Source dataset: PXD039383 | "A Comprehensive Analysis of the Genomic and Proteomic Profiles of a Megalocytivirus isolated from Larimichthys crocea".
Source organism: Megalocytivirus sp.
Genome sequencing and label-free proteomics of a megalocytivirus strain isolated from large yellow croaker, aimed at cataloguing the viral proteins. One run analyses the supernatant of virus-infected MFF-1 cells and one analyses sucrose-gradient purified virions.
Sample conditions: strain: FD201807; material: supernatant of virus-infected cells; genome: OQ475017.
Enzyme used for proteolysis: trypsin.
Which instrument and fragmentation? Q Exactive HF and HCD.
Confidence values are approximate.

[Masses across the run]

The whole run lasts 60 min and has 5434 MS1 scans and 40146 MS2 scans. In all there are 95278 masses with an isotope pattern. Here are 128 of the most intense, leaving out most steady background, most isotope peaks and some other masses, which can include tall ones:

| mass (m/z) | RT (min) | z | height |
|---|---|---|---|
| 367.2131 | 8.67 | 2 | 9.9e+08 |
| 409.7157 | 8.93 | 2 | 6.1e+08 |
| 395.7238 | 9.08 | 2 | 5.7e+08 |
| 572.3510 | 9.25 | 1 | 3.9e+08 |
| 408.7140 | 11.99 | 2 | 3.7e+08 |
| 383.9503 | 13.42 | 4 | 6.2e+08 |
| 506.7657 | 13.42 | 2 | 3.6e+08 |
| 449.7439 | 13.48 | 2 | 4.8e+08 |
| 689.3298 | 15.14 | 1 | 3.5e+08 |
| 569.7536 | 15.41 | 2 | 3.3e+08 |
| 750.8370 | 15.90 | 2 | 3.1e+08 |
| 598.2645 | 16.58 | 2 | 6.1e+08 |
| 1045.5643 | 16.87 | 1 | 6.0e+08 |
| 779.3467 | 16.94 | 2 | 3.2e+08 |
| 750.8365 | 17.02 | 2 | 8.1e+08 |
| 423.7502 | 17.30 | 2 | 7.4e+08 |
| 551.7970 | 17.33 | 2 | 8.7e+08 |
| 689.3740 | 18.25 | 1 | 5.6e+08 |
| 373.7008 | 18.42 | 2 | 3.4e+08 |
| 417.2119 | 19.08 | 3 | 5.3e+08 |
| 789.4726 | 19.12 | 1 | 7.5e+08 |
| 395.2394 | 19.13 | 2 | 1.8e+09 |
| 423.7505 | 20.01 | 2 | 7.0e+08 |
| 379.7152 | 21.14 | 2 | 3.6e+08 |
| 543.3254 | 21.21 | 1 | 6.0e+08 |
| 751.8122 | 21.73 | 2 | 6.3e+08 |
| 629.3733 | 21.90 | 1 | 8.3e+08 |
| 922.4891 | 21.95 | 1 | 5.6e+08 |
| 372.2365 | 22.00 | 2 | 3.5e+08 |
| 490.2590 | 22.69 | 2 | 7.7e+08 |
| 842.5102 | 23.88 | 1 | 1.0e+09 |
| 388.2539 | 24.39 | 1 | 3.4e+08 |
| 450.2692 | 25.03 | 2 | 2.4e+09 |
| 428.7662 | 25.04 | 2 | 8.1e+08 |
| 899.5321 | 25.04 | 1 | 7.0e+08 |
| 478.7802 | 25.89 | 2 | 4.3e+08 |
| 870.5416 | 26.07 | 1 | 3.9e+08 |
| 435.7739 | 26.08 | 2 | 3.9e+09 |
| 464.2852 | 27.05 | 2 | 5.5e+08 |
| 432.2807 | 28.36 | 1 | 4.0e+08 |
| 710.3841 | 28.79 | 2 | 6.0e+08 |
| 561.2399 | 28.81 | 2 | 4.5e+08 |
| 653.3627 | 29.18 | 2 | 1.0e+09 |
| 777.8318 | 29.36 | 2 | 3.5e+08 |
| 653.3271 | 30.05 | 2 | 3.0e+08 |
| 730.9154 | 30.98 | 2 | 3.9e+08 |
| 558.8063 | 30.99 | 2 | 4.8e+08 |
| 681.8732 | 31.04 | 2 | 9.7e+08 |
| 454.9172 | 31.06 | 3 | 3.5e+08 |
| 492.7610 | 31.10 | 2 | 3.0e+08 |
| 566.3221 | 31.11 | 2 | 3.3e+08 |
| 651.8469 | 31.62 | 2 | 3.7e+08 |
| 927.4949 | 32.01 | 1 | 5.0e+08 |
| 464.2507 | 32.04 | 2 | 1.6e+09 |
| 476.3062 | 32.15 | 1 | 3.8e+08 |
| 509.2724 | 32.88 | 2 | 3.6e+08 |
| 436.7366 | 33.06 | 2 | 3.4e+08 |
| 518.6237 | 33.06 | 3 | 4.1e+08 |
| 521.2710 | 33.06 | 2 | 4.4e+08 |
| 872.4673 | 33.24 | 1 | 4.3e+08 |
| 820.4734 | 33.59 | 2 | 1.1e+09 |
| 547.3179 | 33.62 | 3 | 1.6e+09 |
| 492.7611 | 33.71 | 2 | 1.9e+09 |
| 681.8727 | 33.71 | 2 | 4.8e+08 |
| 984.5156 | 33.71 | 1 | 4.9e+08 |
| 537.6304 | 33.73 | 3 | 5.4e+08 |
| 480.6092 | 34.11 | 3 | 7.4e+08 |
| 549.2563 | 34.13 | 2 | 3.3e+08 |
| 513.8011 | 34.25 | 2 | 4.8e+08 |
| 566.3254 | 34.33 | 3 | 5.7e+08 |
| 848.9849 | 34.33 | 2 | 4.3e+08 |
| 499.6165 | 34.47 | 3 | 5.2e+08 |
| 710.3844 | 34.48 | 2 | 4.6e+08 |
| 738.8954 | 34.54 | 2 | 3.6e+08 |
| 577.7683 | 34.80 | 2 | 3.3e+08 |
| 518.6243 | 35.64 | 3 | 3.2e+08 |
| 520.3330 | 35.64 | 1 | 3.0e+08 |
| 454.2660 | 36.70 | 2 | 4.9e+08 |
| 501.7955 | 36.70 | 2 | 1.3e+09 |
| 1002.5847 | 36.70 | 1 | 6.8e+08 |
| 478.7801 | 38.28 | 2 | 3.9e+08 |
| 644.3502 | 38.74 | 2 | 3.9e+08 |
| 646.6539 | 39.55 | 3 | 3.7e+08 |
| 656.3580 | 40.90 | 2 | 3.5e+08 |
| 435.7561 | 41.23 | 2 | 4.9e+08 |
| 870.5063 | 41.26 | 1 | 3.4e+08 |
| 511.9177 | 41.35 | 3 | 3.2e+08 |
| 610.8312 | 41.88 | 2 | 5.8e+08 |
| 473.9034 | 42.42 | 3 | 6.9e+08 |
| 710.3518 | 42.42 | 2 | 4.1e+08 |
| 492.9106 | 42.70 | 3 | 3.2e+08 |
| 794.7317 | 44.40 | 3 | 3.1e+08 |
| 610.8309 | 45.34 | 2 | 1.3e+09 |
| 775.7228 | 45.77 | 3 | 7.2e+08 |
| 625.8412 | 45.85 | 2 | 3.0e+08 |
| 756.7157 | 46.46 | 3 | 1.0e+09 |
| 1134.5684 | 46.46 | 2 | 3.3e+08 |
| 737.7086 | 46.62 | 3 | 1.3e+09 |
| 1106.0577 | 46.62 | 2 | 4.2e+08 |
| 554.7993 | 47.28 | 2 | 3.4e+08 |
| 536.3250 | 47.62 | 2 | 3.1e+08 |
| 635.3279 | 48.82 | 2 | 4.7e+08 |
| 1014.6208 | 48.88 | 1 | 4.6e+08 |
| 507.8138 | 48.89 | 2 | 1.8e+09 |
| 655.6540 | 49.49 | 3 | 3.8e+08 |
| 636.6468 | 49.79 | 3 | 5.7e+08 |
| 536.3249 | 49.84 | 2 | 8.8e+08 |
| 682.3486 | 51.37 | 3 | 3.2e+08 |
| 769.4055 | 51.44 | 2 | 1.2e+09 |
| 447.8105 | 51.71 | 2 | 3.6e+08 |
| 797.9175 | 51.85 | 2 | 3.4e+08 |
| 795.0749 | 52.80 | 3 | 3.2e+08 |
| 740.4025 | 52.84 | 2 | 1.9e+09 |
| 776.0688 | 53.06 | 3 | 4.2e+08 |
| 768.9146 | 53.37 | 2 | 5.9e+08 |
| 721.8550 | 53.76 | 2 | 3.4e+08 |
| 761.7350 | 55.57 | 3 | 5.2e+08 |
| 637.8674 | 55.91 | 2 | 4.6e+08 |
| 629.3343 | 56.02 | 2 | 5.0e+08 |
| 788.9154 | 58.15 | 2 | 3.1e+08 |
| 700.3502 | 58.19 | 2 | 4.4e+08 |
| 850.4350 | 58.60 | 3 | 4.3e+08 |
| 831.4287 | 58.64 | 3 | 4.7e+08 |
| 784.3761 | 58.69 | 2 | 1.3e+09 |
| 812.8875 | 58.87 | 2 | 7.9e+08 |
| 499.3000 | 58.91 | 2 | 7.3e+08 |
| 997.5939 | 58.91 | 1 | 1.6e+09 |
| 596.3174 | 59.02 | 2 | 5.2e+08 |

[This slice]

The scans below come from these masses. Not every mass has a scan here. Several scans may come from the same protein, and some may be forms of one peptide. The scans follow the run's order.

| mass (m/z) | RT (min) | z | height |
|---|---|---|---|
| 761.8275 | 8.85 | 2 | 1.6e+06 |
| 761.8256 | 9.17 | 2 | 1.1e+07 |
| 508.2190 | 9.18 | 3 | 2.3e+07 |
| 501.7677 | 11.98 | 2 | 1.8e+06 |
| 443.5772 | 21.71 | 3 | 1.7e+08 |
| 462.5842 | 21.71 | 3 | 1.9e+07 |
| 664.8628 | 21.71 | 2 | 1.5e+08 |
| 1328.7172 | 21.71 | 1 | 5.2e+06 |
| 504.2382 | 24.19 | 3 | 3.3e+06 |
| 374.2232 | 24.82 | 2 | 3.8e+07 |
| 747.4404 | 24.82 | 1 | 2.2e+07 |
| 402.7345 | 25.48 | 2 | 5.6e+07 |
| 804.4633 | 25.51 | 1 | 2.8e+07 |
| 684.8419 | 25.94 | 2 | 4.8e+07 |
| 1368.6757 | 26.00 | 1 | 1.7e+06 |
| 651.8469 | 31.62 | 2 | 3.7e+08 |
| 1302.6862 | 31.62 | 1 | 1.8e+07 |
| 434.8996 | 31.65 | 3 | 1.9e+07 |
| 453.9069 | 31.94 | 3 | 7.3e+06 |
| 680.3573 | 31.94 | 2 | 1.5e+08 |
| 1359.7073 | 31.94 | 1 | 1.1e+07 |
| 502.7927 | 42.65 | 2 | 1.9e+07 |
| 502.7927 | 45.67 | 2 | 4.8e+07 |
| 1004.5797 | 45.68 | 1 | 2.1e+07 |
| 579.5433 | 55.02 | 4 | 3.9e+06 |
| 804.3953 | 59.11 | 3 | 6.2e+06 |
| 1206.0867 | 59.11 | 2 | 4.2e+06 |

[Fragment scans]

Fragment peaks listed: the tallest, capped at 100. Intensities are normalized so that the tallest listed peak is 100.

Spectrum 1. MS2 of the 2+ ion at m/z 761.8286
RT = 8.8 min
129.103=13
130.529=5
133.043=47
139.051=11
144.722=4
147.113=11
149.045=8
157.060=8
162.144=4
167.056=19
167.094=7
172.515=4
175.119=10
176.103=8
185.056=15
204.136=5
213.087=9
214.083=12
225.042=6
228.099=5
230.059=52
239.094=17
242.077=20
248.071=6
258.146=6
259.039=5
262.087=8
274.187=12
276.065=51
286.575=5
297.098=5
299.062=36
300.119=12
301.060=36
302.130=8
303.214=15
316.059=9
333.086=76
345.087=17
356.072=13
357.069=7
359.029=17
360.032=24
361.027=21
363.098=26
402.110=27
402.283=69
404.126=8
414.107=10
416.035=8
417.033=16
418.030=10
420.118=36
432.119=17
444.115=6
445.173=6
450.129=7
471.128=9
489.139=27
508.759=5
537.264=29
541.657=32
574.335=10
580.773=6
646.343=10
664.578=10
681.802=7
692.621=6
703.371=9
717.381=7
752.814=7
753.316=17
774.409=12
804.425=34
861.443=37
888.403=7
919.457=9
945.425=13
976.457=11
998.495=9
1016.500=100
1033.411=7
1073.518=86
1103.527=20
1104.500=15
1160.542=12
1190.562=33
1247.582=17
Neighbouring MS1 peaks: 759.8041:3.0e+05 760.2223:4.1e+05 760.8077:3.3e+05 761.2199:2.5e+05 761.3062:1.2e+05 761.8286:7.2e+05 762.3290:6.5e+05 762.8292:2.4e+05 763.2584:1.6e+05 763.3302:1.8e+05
Assignments: 1073.518: y9 | 402.283: y3 | 276.065: b2 | 133.043: a1 | 861.443: y7 | 537.264: y9^2 | 363.098: b3 | 432.119: b4-H2O | 753.316: precursor-NH3^2 | 345.087: b3-H2O | 1247.582: y11 | 303.214: y2 | 129.103: y1-H2O | 300.119: int SPD | 1160.542: y10 | 774.409: y6 | 976.457: y8 | 147.113: y1 | 574.335: y4 | 703.371: y5 | 450.129: b4 | 752.814: precursor-H2O^2 | 681.802: y12^2 | 580.773: y10^2 | 248.071: a2
Ranking:
* C[Carbamidomethyl]DSSPDSAED[Carbamidomethyl]VRK [65%]
* C[Carbamidomethyl]DSSPDSAE[Carbamidomethyl]DVRK [5%]
These differ only in where the modification sits.

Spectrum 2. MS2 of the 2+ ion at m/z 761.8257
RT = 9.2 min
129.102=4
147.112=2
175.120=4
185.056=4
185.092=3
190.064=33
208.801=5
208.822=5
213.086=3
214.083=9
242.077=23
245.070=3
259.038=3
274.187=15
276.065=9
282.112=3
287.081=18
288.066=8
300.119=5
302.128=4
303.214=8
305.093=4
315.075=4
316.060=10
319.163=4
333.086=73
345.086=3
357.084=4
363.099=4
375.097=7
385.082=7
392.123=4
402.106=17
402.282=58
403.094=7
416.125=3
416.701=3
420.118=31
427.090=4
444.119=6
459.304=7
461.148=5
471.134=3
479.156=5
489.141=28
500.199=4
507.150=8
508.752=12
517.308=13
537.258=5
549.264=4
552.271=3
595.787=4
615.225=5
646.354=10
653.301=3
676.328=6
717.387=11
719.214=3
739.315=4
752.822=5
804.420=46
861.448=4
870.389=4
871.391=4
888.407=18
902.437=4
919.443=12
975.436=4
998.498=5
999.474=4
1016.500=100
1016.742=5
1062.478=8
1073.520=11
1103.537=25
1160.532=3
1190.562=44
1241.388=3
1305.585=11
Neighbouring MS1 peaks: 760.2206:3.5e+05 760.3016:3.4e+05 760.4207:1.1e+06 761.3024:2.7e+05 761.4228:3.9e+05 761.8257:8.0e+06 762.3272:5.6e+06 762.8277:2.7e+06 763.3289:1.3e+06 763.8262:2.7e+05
Assignments: 1016.500: y9 | 333.086: b2 | 402.282: y3 | 804.420: y7 | 1190.562: y11 | 190.064: a1 | 420.118: b3 | 489.141: b4-H2O | 1103.537: y10 | 402.106: b3-H2O | 517.308: y4 | 508.752: y9^2 | 919.443: y8 | 717.387: y6 | 1305.585: y12 | 646.354: y5 | 507.150: b4 | 303.214: y2 | 752.822: precursor-H2O^2 | 300.119: int SPD | 615.225: int PDSAED | 479.156: a4 | 998.498: y9-H2O | 305.093: a2 | 999.474: y9-NH3 | 595.787: y11^2 | 392.123: a3 | 500.199: int PDSAE | 315.075: b2-H2O | 129.102: y1-H2O | 552.271: y10^2 | 213.086: int PD | 653.301: y12^2 | 185.092: int SP | 147.112: y1
Ranking:
* [Carbamidomethyl]-C[Carbamidomethyl]DSSPDSAEDVRK [85%]

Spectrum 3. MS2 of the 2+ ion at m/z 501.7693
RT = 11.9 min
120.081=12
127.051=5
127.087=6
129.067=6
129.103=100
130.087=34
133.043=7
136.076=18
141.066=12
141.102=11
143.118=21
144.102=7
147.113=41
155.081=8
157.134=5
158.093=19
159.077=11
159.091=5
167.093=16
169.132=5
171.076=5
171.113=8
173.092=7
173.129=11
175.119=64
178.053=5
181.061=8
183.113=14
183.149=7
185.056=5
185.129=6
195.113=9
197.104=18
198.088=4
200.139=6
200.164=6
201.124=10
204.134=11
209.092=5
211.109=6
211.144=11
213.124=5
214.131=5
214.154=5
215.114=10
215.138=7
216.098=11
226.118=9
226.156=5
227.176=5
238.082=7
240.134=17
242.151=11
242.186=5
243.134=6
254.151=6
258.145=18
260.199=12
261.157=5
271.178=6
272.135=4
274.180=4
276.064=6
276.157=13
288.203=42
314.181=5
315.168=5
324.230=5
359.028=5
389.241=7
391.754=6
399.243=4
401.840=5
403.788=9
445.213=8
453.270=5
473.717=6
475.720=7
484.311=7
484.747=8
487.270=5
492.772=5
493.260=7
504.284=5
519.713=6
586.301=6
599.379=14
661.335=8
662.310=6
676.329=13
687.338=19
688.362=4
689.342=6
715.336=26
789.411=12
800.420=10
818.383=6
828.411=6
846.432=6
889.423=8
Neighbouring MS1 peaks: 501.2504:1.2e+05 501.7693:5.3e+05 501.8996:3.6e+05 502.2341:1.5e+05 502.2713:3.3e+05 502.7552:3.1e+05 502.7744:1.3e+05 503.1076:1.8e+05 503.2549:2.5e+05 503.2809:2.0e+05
Assignments: 175.119: y1 | 288.203: y2 | 715.336: b6 | 158.093: y1-NH3 | 687.338: a6 | 197.104: b2-NH3 | 676.329: y5 | 789.411: y6 | 493.260: precursor-NH3^2 | 271.178: y2-NH3 | 828.411: b7 | 586.301: b5 | 504.284: y4 | 492.772: precursor-H2O^2 | 214.131: b2 | 399.243: y3-H2O
Ranking:
* GRLD[Carbamidomethyl]SELR [85%]
* GRLDSE[Carbamidomethyl]LR [5%]
These differ only in where the modification sits.

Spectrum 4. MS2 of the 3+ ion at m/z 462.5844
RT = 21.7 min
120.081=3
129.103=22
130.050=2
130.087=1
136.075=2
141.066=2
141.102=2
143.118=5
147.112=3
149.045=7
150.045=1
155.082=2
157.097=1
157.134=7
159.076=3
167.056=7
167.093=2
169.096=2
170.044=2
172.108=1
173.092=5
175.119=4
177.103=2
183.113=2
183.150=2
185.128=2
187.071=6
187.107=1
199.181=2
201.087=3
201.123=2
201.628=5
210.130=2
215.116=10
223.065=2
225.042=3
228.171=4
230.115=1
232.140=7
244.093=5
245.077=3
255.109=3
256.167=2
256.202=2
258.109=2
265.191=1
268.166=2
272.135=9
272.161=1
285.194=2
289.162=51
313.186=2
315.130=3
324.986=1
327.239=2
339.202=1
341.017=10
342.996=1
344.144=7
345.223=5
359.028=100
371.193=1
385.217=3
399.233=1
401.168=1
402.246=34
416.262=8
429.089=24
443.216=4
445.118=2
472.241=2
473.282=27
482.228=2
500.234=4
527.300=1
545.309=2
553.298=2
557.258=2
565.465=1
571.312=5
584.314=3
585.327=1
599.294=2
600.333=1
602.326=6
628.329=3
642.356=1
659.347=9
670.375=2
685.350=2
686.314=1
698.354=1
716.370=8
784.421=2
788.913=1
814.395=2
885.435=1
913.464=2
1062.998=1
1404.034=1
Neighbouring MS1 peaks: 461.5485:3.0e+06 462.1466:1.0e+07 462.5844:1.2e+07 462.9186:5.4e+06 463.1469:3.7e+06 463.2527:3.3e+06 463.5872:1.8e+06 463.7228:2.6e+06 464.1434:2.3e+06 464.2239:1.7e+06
Assignments: none
Ranking: no confident match

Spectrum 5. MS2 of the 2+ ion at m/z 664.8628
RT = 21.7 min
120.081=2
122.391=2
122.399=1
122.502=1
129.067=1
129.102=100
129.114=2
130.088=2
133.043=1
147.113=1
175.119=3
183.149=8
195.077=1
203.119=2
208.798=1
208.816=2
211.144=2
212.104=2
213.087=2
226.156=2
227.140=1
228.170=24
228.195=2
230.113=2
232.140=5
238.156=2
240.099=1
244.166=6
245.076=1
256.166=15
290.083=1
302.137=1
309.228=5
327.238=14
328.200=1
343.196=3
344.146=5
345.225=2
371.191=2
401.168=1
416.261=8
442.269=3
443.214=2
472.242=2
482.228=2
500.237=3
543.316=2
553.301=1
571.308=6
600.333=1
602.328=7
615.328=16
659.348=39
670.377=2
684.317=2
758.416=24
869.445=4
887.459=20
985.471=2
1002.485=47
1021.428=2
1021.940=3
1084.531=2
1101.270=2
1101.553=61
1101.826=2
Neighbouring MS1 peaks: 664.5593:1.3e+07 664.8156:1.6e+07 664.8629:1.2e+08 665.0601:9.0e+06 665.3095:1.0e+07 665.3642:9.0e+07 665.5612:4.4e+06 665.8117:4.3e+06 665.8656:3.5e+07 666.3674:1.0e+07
Assignments: 1101.553: y11 | 1002.485: y10 | 659.348: y7 | 228.170: b2 | 758.416: y8 | 887.459: y9 | 615.328: y12^2 | 327.238: b3 | 416.261: y4 | 602.328: y6 | 571.308: b5 | 309.228: b3-H2O | 344.146: int VDE | 232.140: y2 | 869.445: y9-H2O | 175.119: y1 | 442.269: b4 | 343.196: int KVD | 472.242: int KVDE | 211.144: b2-NH3 | 345.225: y3 | 371.191: int GEAL | 443.214: int VDEV | 670.377: b6 | 543.316: a5 | 129.114: Imm-R | 1084.531: y11-NH3 | 328.200: y3-NH3 | 553.301: b5-H2O | 245.076: int DE | 401.168: int DEVG
Ranking:
* VKVDEVGGEALGR [99%]

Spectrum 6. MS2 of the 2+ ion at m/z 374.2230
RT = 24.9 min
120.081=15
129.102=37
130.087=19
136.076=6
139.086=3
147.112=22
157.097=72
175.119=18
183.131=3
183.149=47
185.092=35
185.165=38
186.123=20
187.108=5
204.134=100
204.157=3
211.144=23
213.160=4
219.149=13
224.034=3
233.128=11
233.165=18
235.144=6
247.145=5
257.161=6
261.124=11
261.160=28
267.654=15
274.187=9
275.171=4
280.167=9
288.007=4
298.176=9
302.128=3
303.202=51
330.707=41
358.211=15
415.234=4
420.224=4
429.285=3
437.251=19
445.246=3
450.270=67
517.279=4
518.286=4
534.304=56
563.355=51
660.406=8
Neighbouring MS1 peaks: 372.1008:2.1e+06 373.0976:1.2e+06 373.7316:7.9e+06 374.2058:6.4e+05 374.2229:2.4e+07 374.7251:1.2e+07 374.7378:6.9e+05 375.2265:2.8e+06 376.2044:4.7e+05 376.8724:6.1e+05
Assignments: 204.134: y2 | 157.097: a2 | 450.270: y4 | 303.202: y3 | 563.355: y5 | 183.149: int PL-CO | 330.707: y6^2 | 129.102: y1-H2O | 185.092: b2 | 261.160: int LF | 211.144: int PL | 147.112: y1 | 186.123: y2-H2O | 130.087: y1-NH3 | 233.165: int LF-CO | 120.081: Imm-F | 358.211: int PLF | 219.149: int FV-CO | 280.167: b3-H2O | 298.176: b3 | 660.406: y6 | 187.108: y2-NH3 | 247.145: int FV | 445.246: b4
Ranking:
* SPLFVGK [99%]

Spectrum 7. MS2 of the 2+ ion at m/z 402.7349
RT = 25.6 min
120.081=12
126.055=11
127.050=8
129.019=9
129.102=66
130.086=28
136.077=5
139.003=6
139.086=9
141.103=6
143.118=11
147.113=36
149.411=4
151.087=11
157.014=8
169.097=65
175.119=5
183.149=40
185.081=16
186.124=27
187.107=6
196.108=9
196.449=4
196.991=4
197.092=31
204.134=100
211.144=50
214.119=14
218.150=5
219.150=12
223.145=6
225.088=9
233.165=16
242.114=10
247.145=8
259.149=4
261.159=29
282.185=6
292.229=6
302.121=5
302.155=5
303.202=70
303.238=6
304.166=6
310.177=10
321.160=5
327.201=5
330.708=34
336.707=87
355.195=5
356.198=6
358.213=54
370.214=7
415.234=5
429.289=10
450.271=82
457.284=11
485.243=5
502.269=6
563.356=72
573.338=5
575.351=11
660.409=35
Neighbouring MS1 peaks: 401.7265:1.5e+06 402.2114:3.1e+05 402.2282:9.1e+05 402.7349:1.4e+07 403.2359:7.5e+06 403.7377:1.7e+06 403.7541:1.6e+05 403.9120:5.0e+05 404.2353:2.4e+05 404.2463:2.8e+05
Compared with scan 6, the neutral mass is about 57.02 Da heavier. Recurring here: scan 6's y1, y2, y3, y4, y5, y6 and y6^2. Shifted by that mass: scan 6's b2 to 242.114, b3 to 355.195, b4 to 502.269.
Assignments: 204.134: y2 | 450.271: y4 | 563.356: y5 | 303.202: y3 | 129.102: y1-H2O | 358.213: int PLF | 211.144: int PL | 183.149: int PL-CO | 147.113: y1 | 660.409: y6 | 330.708: y6^2 | 261.159: int LF | 130.086: y1-NH3 | 186.124: y2-H2O | 233.165: int LF-CO | 214.119: a2 | 120.081: Imm-F | 219.150: int FV-CO | 457.284: int PLFV | 242.114: b2 | 247.145: int FV | 502.269: b4 | 282.185: y5^2 | 304.166: int FVG | 187.107: y2-NH3 | 327.201: a3 | 355.195: b3
Ranking:
* [Carbamidomethyl]-SPLFVGK [85%]

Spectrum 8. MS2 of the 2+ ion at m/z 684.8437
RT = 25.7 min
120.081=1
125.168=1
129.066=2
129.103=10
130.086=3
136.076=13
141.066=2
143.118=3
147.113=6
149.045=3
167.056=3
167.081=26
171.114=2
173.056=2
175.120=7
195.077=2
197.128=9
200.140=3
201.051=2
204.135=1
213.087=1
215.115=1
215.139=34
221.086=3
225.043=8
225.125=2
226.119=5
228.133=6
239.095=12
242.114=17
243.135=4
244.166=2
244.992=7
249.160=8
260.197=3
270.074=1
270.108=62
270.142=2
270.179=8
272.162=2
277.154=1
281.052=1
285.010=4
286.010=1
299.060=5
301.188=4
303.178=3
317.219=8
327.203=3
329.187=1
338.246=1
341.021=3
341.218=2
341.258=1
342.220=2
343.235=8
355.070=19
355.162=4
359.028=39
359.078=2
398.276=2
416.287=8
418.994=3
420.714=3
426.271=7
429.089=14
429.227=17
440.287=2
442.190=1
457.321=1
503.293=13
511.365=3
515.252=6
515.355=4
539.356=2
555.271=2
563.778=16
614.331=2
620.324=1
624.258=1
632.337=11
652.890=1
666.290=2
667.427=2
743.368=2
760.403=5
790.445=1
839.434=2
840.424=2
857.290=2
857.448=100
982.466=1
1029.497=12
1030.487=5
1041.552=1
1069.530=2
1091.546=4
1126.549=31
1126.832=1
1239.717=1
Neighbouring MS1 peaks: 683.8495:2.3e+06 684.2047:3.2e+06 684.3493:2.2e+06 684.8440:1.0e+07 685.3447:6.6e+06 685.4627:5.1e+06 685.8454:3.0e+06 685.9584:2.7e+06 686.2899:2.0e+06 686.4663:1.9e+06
Assignments: 857.448: y7 | 215.139: a2 | 1126.549: y9 | 429.227: y7^2 | 563.778: y9^2 | 503.293: y4 | 1029.497: y8 | 632.337: y5 | 175.120: y1 | 515.252: y8^2 | 760.403: y6 | 355.162: int PQE | 243.135: b2 | 303.178: y2 | 420.714: y7-NH3^2 | 840.424: y7-NH3 | 225.125: b2-H2O | 839.434: y7-H2O | 614.331: y5-H2O | 743.368: y6-NH3 | 624.258: int PD[Carbamidomethyl]PQE | 620.324: y10^2
Ranking:
* ELPD[Carbamidomethyl]PQESIQR [90%]

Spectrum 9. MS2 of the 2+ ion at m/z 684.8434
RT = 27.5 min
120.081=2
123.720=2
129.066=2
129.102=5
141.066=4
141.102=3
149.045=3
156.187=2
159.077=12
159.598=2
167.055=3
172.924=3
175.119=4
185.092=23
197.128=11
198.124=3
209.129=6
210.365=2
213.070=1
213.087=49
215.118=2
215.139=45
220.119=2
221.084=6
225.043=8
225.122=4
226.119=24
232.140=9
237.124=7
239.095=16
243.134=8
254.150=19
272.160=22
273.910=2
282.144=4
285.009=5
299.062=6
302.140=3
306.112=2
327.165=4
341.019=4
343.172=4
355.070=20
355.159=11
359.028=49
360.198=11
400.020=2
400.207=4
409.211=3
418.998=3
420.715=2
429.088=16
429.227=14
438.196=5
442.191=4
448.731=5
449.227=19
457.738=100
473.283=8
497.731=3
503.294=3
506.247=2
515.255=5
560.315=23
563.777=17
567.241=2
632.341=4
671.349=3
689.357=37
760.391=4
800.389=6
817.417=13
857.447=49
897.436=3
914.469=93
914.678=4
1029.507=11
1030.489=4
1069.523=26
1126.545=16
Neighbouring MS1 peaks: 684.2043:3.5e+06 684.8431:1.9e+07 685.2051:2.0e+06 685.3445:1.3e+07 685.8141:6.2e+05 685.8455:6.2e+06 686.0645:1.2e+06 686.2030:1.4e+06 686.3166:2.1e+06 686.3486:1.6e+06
Assignments: none
Ranking: no confident match

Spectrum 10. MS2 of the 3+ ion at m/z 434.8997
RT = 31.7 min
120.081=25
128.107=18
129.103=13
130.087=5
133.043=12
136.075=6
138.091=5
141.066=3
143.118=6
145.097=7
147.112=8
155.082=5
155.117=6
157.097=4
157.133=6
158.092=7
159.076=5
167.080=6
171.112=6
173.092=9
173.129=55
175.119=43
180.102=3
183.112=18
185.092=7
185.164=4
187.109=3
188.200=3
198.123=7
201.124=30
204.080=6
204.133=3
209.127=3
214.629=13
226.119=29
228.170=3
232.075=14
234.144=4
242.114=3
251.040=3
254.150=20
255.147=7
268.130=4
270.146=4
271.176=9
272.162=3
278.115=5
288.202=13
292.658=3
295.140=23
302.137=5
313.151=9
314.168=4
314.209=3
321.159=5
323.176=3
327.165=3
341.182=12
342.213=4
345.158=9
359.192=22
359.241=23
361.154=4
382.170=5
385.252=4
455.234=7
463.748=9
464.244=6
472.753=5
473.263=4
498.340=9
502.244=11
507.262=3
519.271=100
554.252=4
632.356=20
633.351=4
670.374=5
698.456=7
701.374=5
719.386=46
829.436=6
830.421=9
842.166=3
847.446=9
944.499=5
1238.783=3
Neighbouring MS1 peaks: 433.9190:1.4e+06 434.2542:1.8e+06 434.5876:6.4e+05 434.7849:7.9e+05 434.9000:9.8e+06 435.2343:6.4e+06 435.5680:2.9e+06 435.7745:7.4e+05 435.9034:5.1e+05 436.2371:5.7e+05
Assignments: 519.271: y4 | 173.129: a2 | 719.386: y6 | 175.119: y1 | 201.124: b2 | 226.119: int PQ | 295.140: int SPQ-H2O | 359.241: y3 | 359.192: b4 | 632.356: y5 | 254.150: b3-H2O | 183.112: b2-H2O | 232.075: int C[Carbamidomethyl]A | 288.202: y2 | 133.043: Imm-C(cam) | 341.182: b4-H2O | 502.244: y4-NH3 | 830.421: y7-NH3 | 847.446: y7 | 313.151: int SPQ | 345.158: int LC[Carbamidomethyl]A | 271.176: y2-NH3 | 463.748: y8-H2O^2 | 173.092: int TA | 145.097: int TA-CO | 198.123: int PQ-CO | 185.092: int SP | 158.092: y1-NH3 | 204.080: int C[Carbamidomethyl]A-CO | 464.244: y8-NH3^2 | 167.080: int SP-H2O | 829.436: y7-H2O | 472.753: y8^2 | 701.374: y6-H2O | 159.076: int AS | 155.082: int TA-H2O | 944.499: y8 | 157.097: int SP-CO | 342.213: y3-NH3 | 361.154: int SLC[Carbamidomethyl] | 272.162: b3 | 507.262: y9-H2O^2 | 141.066: int AS-H2O
Ranking:
* VTASPQSLC[Carbamidomethyl]ALR [99%]

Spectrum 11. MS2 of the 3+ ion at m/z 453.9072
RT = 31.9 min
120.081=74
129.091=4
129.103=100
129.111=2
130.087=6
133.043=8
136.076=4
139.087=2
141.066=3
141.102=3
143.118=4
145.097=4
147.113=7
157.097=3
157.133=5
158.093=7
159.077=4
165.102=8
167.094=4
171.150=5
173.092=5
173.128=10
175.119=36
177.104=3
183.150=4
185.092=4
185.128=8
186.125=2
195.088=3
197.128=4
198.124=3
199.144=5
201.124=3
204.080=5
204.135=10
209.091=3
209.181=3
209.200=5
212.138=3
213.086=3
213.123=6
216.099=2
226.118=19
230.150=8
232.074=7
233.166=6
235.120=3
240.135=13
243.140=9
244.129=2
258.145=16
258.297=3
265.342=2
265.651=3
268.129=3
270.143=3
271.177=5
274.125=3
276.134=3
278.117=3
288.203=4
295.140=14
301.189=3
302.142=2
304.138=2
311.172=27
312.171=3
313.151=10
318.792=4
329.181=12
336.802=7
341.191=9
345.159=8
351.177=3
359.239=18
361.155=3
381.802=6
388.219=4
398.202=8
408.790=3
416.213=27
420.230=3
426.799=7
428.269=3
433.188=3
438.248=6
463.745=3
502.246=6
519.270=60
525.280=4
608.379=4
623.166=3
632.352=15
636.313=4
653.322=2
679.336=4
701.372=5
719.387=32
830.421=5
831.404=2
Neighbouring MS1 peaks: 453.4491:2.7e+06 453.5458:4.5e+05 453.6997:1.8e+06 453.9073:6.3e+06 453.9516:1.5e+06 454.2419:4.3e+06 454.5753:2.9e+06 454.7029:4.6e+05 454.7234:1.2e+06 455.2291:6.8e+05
Against scan 10, the neutral mass is about 57.02 Da heavier. Recurring here: scan 10's y1, y2, y3, y4, y5 and y6. Shifted by that mass: that scan's b2 to 258.145, b3 to 329.181, b4 to 416.213.
Assignments: 129.103: a1 | 519.270: y4 | 175.119: y1 | 719.387: y6 | 311.172: b3-H2O | 416.213: b4 | 226.118: int PQ | 359.239: y3 | 258.145: b2 | 632.352: y5 | 295.140: int SPQ-H2O | 240.135: b2-H2O | 329.181: b3 | 173.128: int SL-CO | 313.151: int SPQ | 133.043: Imm-C(cam) | 230.150: a2 | 398.202: b4-H2O | 345.159: int LC[Carbamidomethyl]A | 185.128: int AL | 232.074: int C[Carbamidomethyl]A | 158.093: y1-NH3 | 502.246: y4-NH3 | 204.080: int C[Carbamidomethyl]A-CO | 701.372: y6-H2O | 173.092: int TA | 271.177: y2-NH3 | 157.133: int AL-CO | 830.421: y7-NH3 | 288.203: y2 | 388.219: a4 | 159.077: int AS | 185.092: int SP | 145.097: int TA-CO | 201.124: int SL | 463.745: y8-H2O^2 | 301.189: a3 | 141.066: int AS-H2O | 198.124: int PQ-CO | 157.097: b1 | 361.155: int SLC[Carbamidomethyl] | 216.099: int QS
Ranking:
* [Carbamidomethyl]-VTASPQSLC[Carbamidomethyl]ALR [90%]

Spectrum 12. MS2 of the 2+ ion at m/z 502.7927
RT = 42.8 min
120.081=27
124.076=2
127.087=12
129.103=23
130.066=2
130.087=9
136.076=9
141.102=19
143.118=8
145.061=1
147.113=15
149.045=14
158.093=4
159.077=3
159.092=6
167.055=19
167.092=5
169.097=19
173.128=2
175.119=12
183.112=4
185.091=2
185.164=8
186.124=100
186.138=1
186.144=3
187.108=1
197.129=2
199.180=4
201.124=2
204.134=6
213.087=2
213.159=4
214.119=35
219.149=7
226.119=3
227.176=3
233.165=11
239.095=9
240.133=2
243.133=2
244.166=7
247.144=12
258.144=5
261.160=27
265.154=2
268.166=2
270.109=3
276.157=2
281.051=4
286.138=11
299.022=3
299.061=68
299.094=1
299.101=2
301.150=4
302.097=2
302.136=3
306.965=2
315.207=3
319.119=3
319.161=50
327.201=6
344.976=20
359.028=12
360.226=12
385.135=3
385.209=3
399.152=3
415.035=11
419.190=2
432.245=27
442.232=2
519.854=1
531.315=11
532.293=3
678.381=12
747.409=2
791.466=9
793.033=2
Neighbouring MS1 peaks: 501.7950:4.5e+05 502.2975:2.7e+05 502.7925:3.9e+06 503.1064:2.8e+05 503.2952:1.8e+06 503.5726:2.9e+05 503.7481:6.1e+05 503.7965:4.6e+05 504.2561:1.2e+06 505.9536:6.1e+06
Assignments: 186.124: a2 | 319.161: y2 | 214.119: b2 | 120.081: Imm-F | 432.245: y3 | 129.103: y1-H2O | 147.113: y1 | 678.381: y5 | 360.226: int VIF | 531.315: y4 | 791.466: y6 | 130.087: y1-NH3 | 327.201: b3 | 301.150: y2-H2O | 302.136: y2-NH3 | 385.209: int VID[Carbamidomethyl]
Ranking:
* NVIFVID[Carbamidomethyl]K [75%]

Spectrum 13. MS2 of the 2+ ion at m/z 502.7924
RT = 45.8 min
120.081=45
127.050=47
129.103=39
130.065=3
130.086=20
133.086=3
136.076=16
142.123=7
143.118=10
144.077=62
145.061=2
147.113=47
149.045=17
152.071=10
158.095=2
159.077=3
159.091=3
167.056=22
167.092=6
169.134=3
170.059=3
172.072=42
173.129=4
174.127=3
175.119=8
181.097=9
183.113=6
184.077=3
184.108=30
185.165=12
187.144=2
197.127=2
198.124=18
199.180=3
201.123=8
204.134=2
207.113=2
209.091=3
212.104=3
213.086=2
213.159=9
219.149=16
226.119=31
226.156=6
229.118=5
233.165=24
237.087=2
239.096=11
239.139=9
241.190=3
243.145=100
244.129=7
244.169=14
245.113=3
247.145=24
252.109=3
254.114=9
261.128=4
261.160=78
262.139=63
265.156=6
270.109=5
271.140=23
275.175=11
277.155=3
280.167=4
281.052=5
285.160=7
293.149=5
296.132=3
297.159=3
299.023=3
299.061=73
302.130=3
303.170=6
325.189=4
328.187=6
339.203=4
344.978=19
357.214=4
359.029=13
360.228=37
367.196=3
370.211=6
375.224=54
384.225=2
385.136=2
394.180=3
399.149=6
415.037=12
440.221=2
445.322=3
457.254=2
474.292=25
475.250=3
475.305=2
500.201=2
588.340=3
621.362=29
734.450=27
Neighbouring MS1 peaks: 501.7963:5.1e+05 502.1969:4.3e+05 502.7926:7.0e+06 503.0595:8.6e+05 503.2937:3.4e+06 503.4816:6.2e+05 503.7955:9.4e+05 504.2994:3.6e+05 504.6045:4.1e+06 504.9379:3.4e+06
Assignments: 243.145: a2 | 261.160: int IF | 262.139: y2 | 144.077: a1 | 375.224: y3 | 147.113: y1 | 120.081: Imm-F | 172.072: b1 | 129.103: y1-H2O | 360.228: int VIF | 621.362: y5 | 734.450: y6 | 474.292: y4 | 247.145: int FV | 233.165: int IF-CO | 271.140: b2 | 130.086: y1-NH3 | 219.149: int FV-CO | 185.165: int VI-CO | 254.114: b2-NH3 | 213.159: int VI | 201.123: int ID-CO | 244.129: y2-H2O | 328.187: int VID | 229.118: int ID | 357.214: y3-H2O | 367.196: b3-NH3 | 245.113: y2-NH3 | 384.225: b3
Ranking:
* [Carbamidomethyl]-NVIFVIDK [90%]

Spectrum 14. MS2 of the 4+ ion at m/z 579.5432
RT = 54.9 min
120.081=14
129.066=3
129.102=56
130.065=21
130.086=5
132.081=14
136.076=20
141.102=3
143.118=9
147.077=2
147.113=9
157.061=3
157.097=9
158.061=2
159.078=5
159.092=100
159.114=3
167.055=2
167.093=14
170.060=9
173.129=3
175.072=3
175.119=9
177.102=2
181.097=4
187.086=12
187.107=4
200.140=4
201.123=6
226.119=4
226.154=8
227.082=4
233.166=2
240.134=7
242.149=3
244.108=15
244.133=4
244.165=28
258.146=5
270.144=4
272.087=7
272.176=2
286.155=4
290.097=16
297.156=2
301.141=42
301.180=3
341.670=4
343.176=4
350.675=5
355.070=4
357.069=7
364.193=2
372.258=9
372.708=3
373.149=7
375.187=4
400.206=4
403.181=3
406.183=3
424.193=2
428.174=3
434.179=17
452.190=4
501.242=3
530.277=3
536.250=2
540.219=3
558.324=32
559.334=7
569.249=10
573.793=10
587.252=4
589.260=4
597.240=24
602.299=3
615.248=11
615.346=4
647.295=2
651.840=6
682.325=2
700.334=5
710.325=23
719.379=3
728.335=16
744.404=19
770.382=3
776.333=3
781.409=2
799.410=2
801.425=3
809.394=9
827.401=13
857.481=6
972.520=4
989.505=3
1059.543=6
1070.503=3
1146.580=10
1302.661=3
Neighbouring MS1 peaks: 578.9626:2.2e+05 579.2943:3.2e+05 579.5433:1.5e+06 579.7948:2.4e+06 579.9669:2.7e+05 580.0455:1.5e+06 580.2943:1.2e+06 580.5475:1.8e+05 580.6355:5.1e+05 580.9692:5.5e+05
Assignments: 159.092: Imm-W | 129.102: y1-H2O | 558.324: y5 | 244.165: y2 | 597.240: b5-H2O | 710.325: b6-H2O | 136.076: Imm-Y | 744.404: y6 | 434.179: b4-H2O | 728.335: b6 | 290.097: int SSD | 244.108: int WG | 827.401: b7 | 615.248: b5 | 573.793: y10^2 | 1146.580: y10 | 157.097: int GV | 809.394: b7-H2O | 372.258: y3 | 147.113: y1 | 226.154: y2-H2O | 272.087: int SSD-H2O | 373.149: int WGE | 240.134: int EK-H2O | 651.840: y12^2 | 1059.543: y9 | 857.481: y7 | 130.086: y1-NH3 | 159.078: a1 | 258.146: int EK | 343.176: int VWG | 286.155: int VW | 587.252: a5 | 452.190: b4 | 187.107: int VS | 972.520: y8 | 1070.503: b9 | 129.066: int GA | 530.277: y9^2 | 175.072: int SS | 159.114: int VS-CO | 157.061: int SS-H2O | 501.242: int WGEK | 403.181: int SSDL | 1302.661: y12 | 242.149: y4-H2O^2 | 372.708: y6^2 | 799.410: a7 | 424.193: a4 | 364.193: y6-NH3^2 | 147.077: int SS-CO
Ranking:
* [Carbamidomethyl]-EGAHYLVWGVSSDLWGEKPK [30%]
* EGAH[Carbamidomethyl]YLVWGVSSDLWGEKPK [30%]
* E[Carbamidomethyl]GAHYLVWGVSSDLWGEKPK [10%]
These differ only in where the modification sits.

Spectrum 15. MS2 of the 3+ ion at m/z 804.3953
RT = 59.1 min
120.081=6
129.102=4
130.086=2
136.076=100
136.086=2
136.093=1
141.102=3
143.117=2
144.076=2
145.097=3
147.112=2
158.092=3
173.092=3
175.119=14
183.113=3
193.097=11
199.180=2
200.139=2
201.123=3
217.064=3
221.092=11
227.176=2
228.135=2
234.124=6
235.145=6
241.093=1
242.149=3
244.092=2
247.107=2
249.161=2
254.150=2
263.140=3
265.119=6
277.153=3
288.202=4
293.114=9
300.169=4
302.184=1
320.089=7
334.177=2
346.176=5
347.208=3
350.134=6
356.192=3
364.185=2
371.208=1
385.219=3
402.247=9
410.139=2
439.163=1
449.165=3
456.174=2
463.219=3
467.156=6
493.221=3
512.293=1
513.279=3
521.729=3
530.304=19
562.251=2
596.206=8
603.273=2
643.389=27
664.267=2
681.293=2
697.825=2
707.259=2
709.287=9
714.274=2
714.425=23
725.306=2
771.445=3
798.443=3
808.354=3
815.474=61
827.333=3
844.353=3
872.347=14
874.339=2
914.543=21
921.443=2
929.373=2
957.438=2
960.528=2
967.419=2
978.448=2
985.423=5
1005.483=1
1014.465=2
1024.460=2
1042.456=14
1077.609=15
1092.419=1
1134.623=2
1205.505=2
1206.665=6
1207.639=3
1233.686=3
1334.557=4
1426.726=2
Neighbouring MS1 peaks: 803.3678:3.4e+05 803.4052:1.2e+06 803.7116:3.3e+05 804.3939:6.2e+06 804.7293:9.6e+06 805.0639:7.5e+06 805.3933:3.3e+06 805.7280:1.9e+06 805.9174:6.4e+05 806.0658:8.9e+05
Assignments: 136.076: Imm-Y | 815.474: y7 | 643.389: y5 | 714.425: y6 | 914.543: y8 | 530.304: y4 | 1077.609: y9 | 175.119: y1 | 872.347: b6 | 1042.456: b8 | 193.097: int GY-CO | 221.092: int GY | 402.247: y3 | 293.114: int YE | 709.287: b5 | 596.206: b4 | 320.089: b2 | 120.081: Imm-F | 235.145: int YV-CO | 265.119: int YE-CO | 350.134: int GYE | 467.156: b3 | 1206.665: y10 | 985.423: b7 | 346.176: int YVT-H2O | 288.202: y2 | 1334.557: b10 | 263.140: int YV | 173.092: int TA | 798.443: y7-NH3 | 463.219: int LGYE | 844.353: a6 | 513.279: y4-NH3 | 356.192: int LQN | 808.354: b6-CH4SO | 242.149: int LQ | 449.165: int D[Carbamidomethyl]FE | 201.123: int VT | 183.113: int VT-H2O | 385.219: y3-NH3 | 145.097: int TA-CO | 277.153: int LY | 158.092: y1-NH3 | 334.177: int YLG | 1205.505: b9 | 456.174: int YEY | 681.293: a5 | 1014.465: a8 | 957.438: a7 | 200.139: int NL-CO | 562.251: int D[Carbamidomethyl]FEL | 228.135: int NL | 1426.726: y12 | 364.185: int YVT | 249.161: int LY-CO | 967.419: b7-H2O | 1024.460: b8-H2O | 512.293: y4-H2O | 136.093: y2-NH3^2 | 439.163: a3
Ranking:
* M[Oxidation]D[Carbamidomethyl]FELYLGYEYVTALQNLR [45%]
* [Carbamidomethyl]-M[Oxidation]DFELYLGYEYVTALQNLR [25%]
These differ only in where the modification sits.

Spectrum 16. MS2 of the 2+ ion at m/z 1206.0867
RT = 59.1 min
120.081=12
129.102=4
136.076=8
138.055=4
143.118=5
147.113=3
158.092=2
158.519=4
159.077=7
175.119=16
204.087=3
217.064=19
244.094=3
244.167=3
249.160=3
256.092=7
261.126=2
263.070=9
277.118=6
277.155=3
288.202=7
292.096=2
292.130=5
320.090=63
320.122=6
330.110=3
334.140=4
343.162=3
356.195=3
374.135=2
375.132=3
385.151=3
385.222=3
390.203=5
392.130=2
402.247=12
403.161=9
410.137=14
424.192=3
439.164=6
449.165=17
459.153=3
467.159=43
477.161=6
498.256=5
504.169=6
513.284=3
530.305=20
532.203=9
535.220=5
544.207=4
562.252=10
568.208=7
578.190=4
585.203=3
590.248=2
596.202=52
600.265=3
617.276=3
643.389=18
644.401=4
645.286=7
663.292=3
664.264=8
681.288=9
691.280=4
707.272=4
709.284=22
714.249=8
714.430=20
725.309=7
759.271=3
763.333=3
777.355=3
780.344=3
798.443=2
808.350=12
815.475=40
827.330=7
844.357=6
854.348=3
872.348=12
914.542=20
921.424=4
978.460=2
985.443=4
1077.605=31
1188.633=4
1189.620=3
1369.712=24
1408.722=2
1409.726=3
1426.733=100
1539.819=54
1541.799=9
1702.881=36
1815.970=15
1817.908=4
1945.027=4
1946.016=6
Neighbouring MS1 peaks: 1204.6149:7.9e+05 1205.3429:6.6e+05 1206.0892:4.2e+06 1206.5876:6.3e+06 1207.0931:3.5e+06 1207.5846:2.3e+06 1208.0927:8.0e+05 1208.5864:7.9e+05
Assignments: 1426.733: y12 | 320.090: b2 | 1539.819: y13 | 596.202: b4 | 467.159: b3 | 815.475: y7 | 1702.881: y14 | 1077.605: y9 | 1369.712: y11 | 709.284: b5 | 914.542: y8 | 714.430: y6 | 530.305: y4 | 643.389: y5 | 175.119: y1 | 1815.970: y15 | 402.247: y3 | 808.350: b6-CH4SO | 120.081: Imm-F | 872.348: b6 | 403.161: b3-CH4SO | 681.288: a5 | 532.203: b4-CH4SO | 136.076: Imm-Y | 256.092: b2-CH4SO | 568.208: a4 | 645.286: b5-CH4SO | 288.202: y2 | 439.164: a3 | 844.357: a6 | 277.118: int FE | 390.203: int FEL | 578.190: b4-H2O | 1188.633: y10-H2O | 985.443: b7 | 691.280: b5-H2O | 277.155: int LY | 1409.726: y12-H2O isotope | 385.222: y3-NH3 | 1189.620: y10-NH3 | 249.160: int LY-CO | 356.195: int LQN | 1408.722: y12-H2O | 798.443: y7-NH3 | 292.096: a2 | 978.460: b8-CH4SO | 158.092: y1-NH3
Ranking:
* [Carbamidomethyl]-M[Oxidation]DFELYLGYEYVTALQNLR [35%]
* M[Oxidation]D[Carbamidomethyl]FELYLGYEYVTALQNLR [30%]
* M[Oxidation]DFE[Carbamidomethyl]LYLGYEYVTALQNLR [10%]
These differ only in where the modification sits.

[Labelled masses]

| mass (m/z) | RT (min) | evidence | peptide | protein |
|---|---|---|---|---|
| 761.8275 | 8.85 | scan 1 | C[Carbamidomethyl]DSSPDSAED[Carbamidomethyl]VRK (uncertain) | - |
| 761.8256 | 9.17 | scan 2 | [Carbamidomethyl]-C[Carbamidomethyl]DSSPDSAEDVRK | - |
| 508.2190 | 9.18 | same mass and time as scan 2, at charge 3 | [Carbamidomethyl]-C[Carbamidomethyl]DSSPDSAEDVRK | - |
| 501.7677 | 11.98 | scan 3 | GRLD[Carbamidomethyl]SELR (site uncertain) | KRT6A of Homo sapiens (or a close relative), a contaminant |
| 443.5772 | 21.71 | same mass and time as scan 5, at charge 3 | VKVDEVGGEALGR | - |
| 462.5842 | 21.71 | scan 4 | unlabelled | - |
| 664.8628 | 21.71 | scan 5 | VKVDEVGGEALGR | - |
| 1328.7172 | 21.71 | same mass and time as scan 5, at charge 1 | VKVDEVGGEALGR | - |
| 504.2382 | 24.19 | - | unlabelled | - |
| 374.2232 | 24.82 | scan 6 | SPLFVGK | - |
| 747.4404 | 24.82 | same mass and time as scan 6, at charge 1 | SPLFVGK | - |
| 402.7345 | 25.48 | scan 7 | [Carbamidomethyl]-SPLFVGK | - |
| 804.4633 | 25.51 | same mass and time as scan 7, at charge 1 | [Carbamidomethyl]-SPLFVGK | - |
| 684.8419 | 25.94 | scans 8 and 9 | ELPD[Carbamidomethyl]PQESIQR | - |
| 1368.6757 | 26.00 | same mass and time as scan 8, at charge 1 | ELPD[Carbamidomethyl]PQESIQR | - |
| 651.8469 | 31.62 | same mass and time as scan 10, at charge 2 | VTASPQSLC[Carbamidomethyl]ALR | - |
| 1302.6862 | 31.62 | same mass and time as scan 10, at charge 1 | VTASPQSLC[Carbamidomethyl]ALR | - |
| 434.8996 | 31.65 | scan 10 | VTASPQSLC[Carbamidomethyl]ALR | - |
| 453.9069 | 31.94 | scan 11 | [Carbamidomethyl]-VTASPQSLC[Carbamidomethyl]ALR | - |
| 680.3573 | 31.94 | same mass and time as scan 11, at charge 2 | [Carbamidomethyl]-VTASPQSLC[Carbamidomethyl]ALR | - |
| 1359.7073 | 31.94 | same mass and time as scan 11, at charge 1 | [Carbamidomethyl]-VTASPQSLC[Carbamidomethyl]ALR | - |
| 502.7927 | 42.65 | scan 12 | NVIFVID[Carbamidomethyl]K (uncertain) | - |
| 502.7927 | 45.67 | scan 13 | [Carbamidomethyl]-NVIFVIDK | - |
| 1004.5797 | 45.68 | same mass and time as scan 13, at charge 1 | [Carbamidomethyl]-NVIFVIDK | - |
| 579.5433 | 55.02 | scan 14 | [Carbamidomethyl]-EGAHYLVWGVSSDLWGEKPK (only a guess) | - |
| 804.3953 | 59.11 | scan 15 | M[Oxidation]D[Carbamidomethyl]FELYLGYEYVTALQNLR (only a guess) | - |
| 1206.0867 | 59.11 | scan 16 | [Carbamidomethyl]-M[Oxidation]DFELYLGYEYVTALQNLR (only a guess) | - |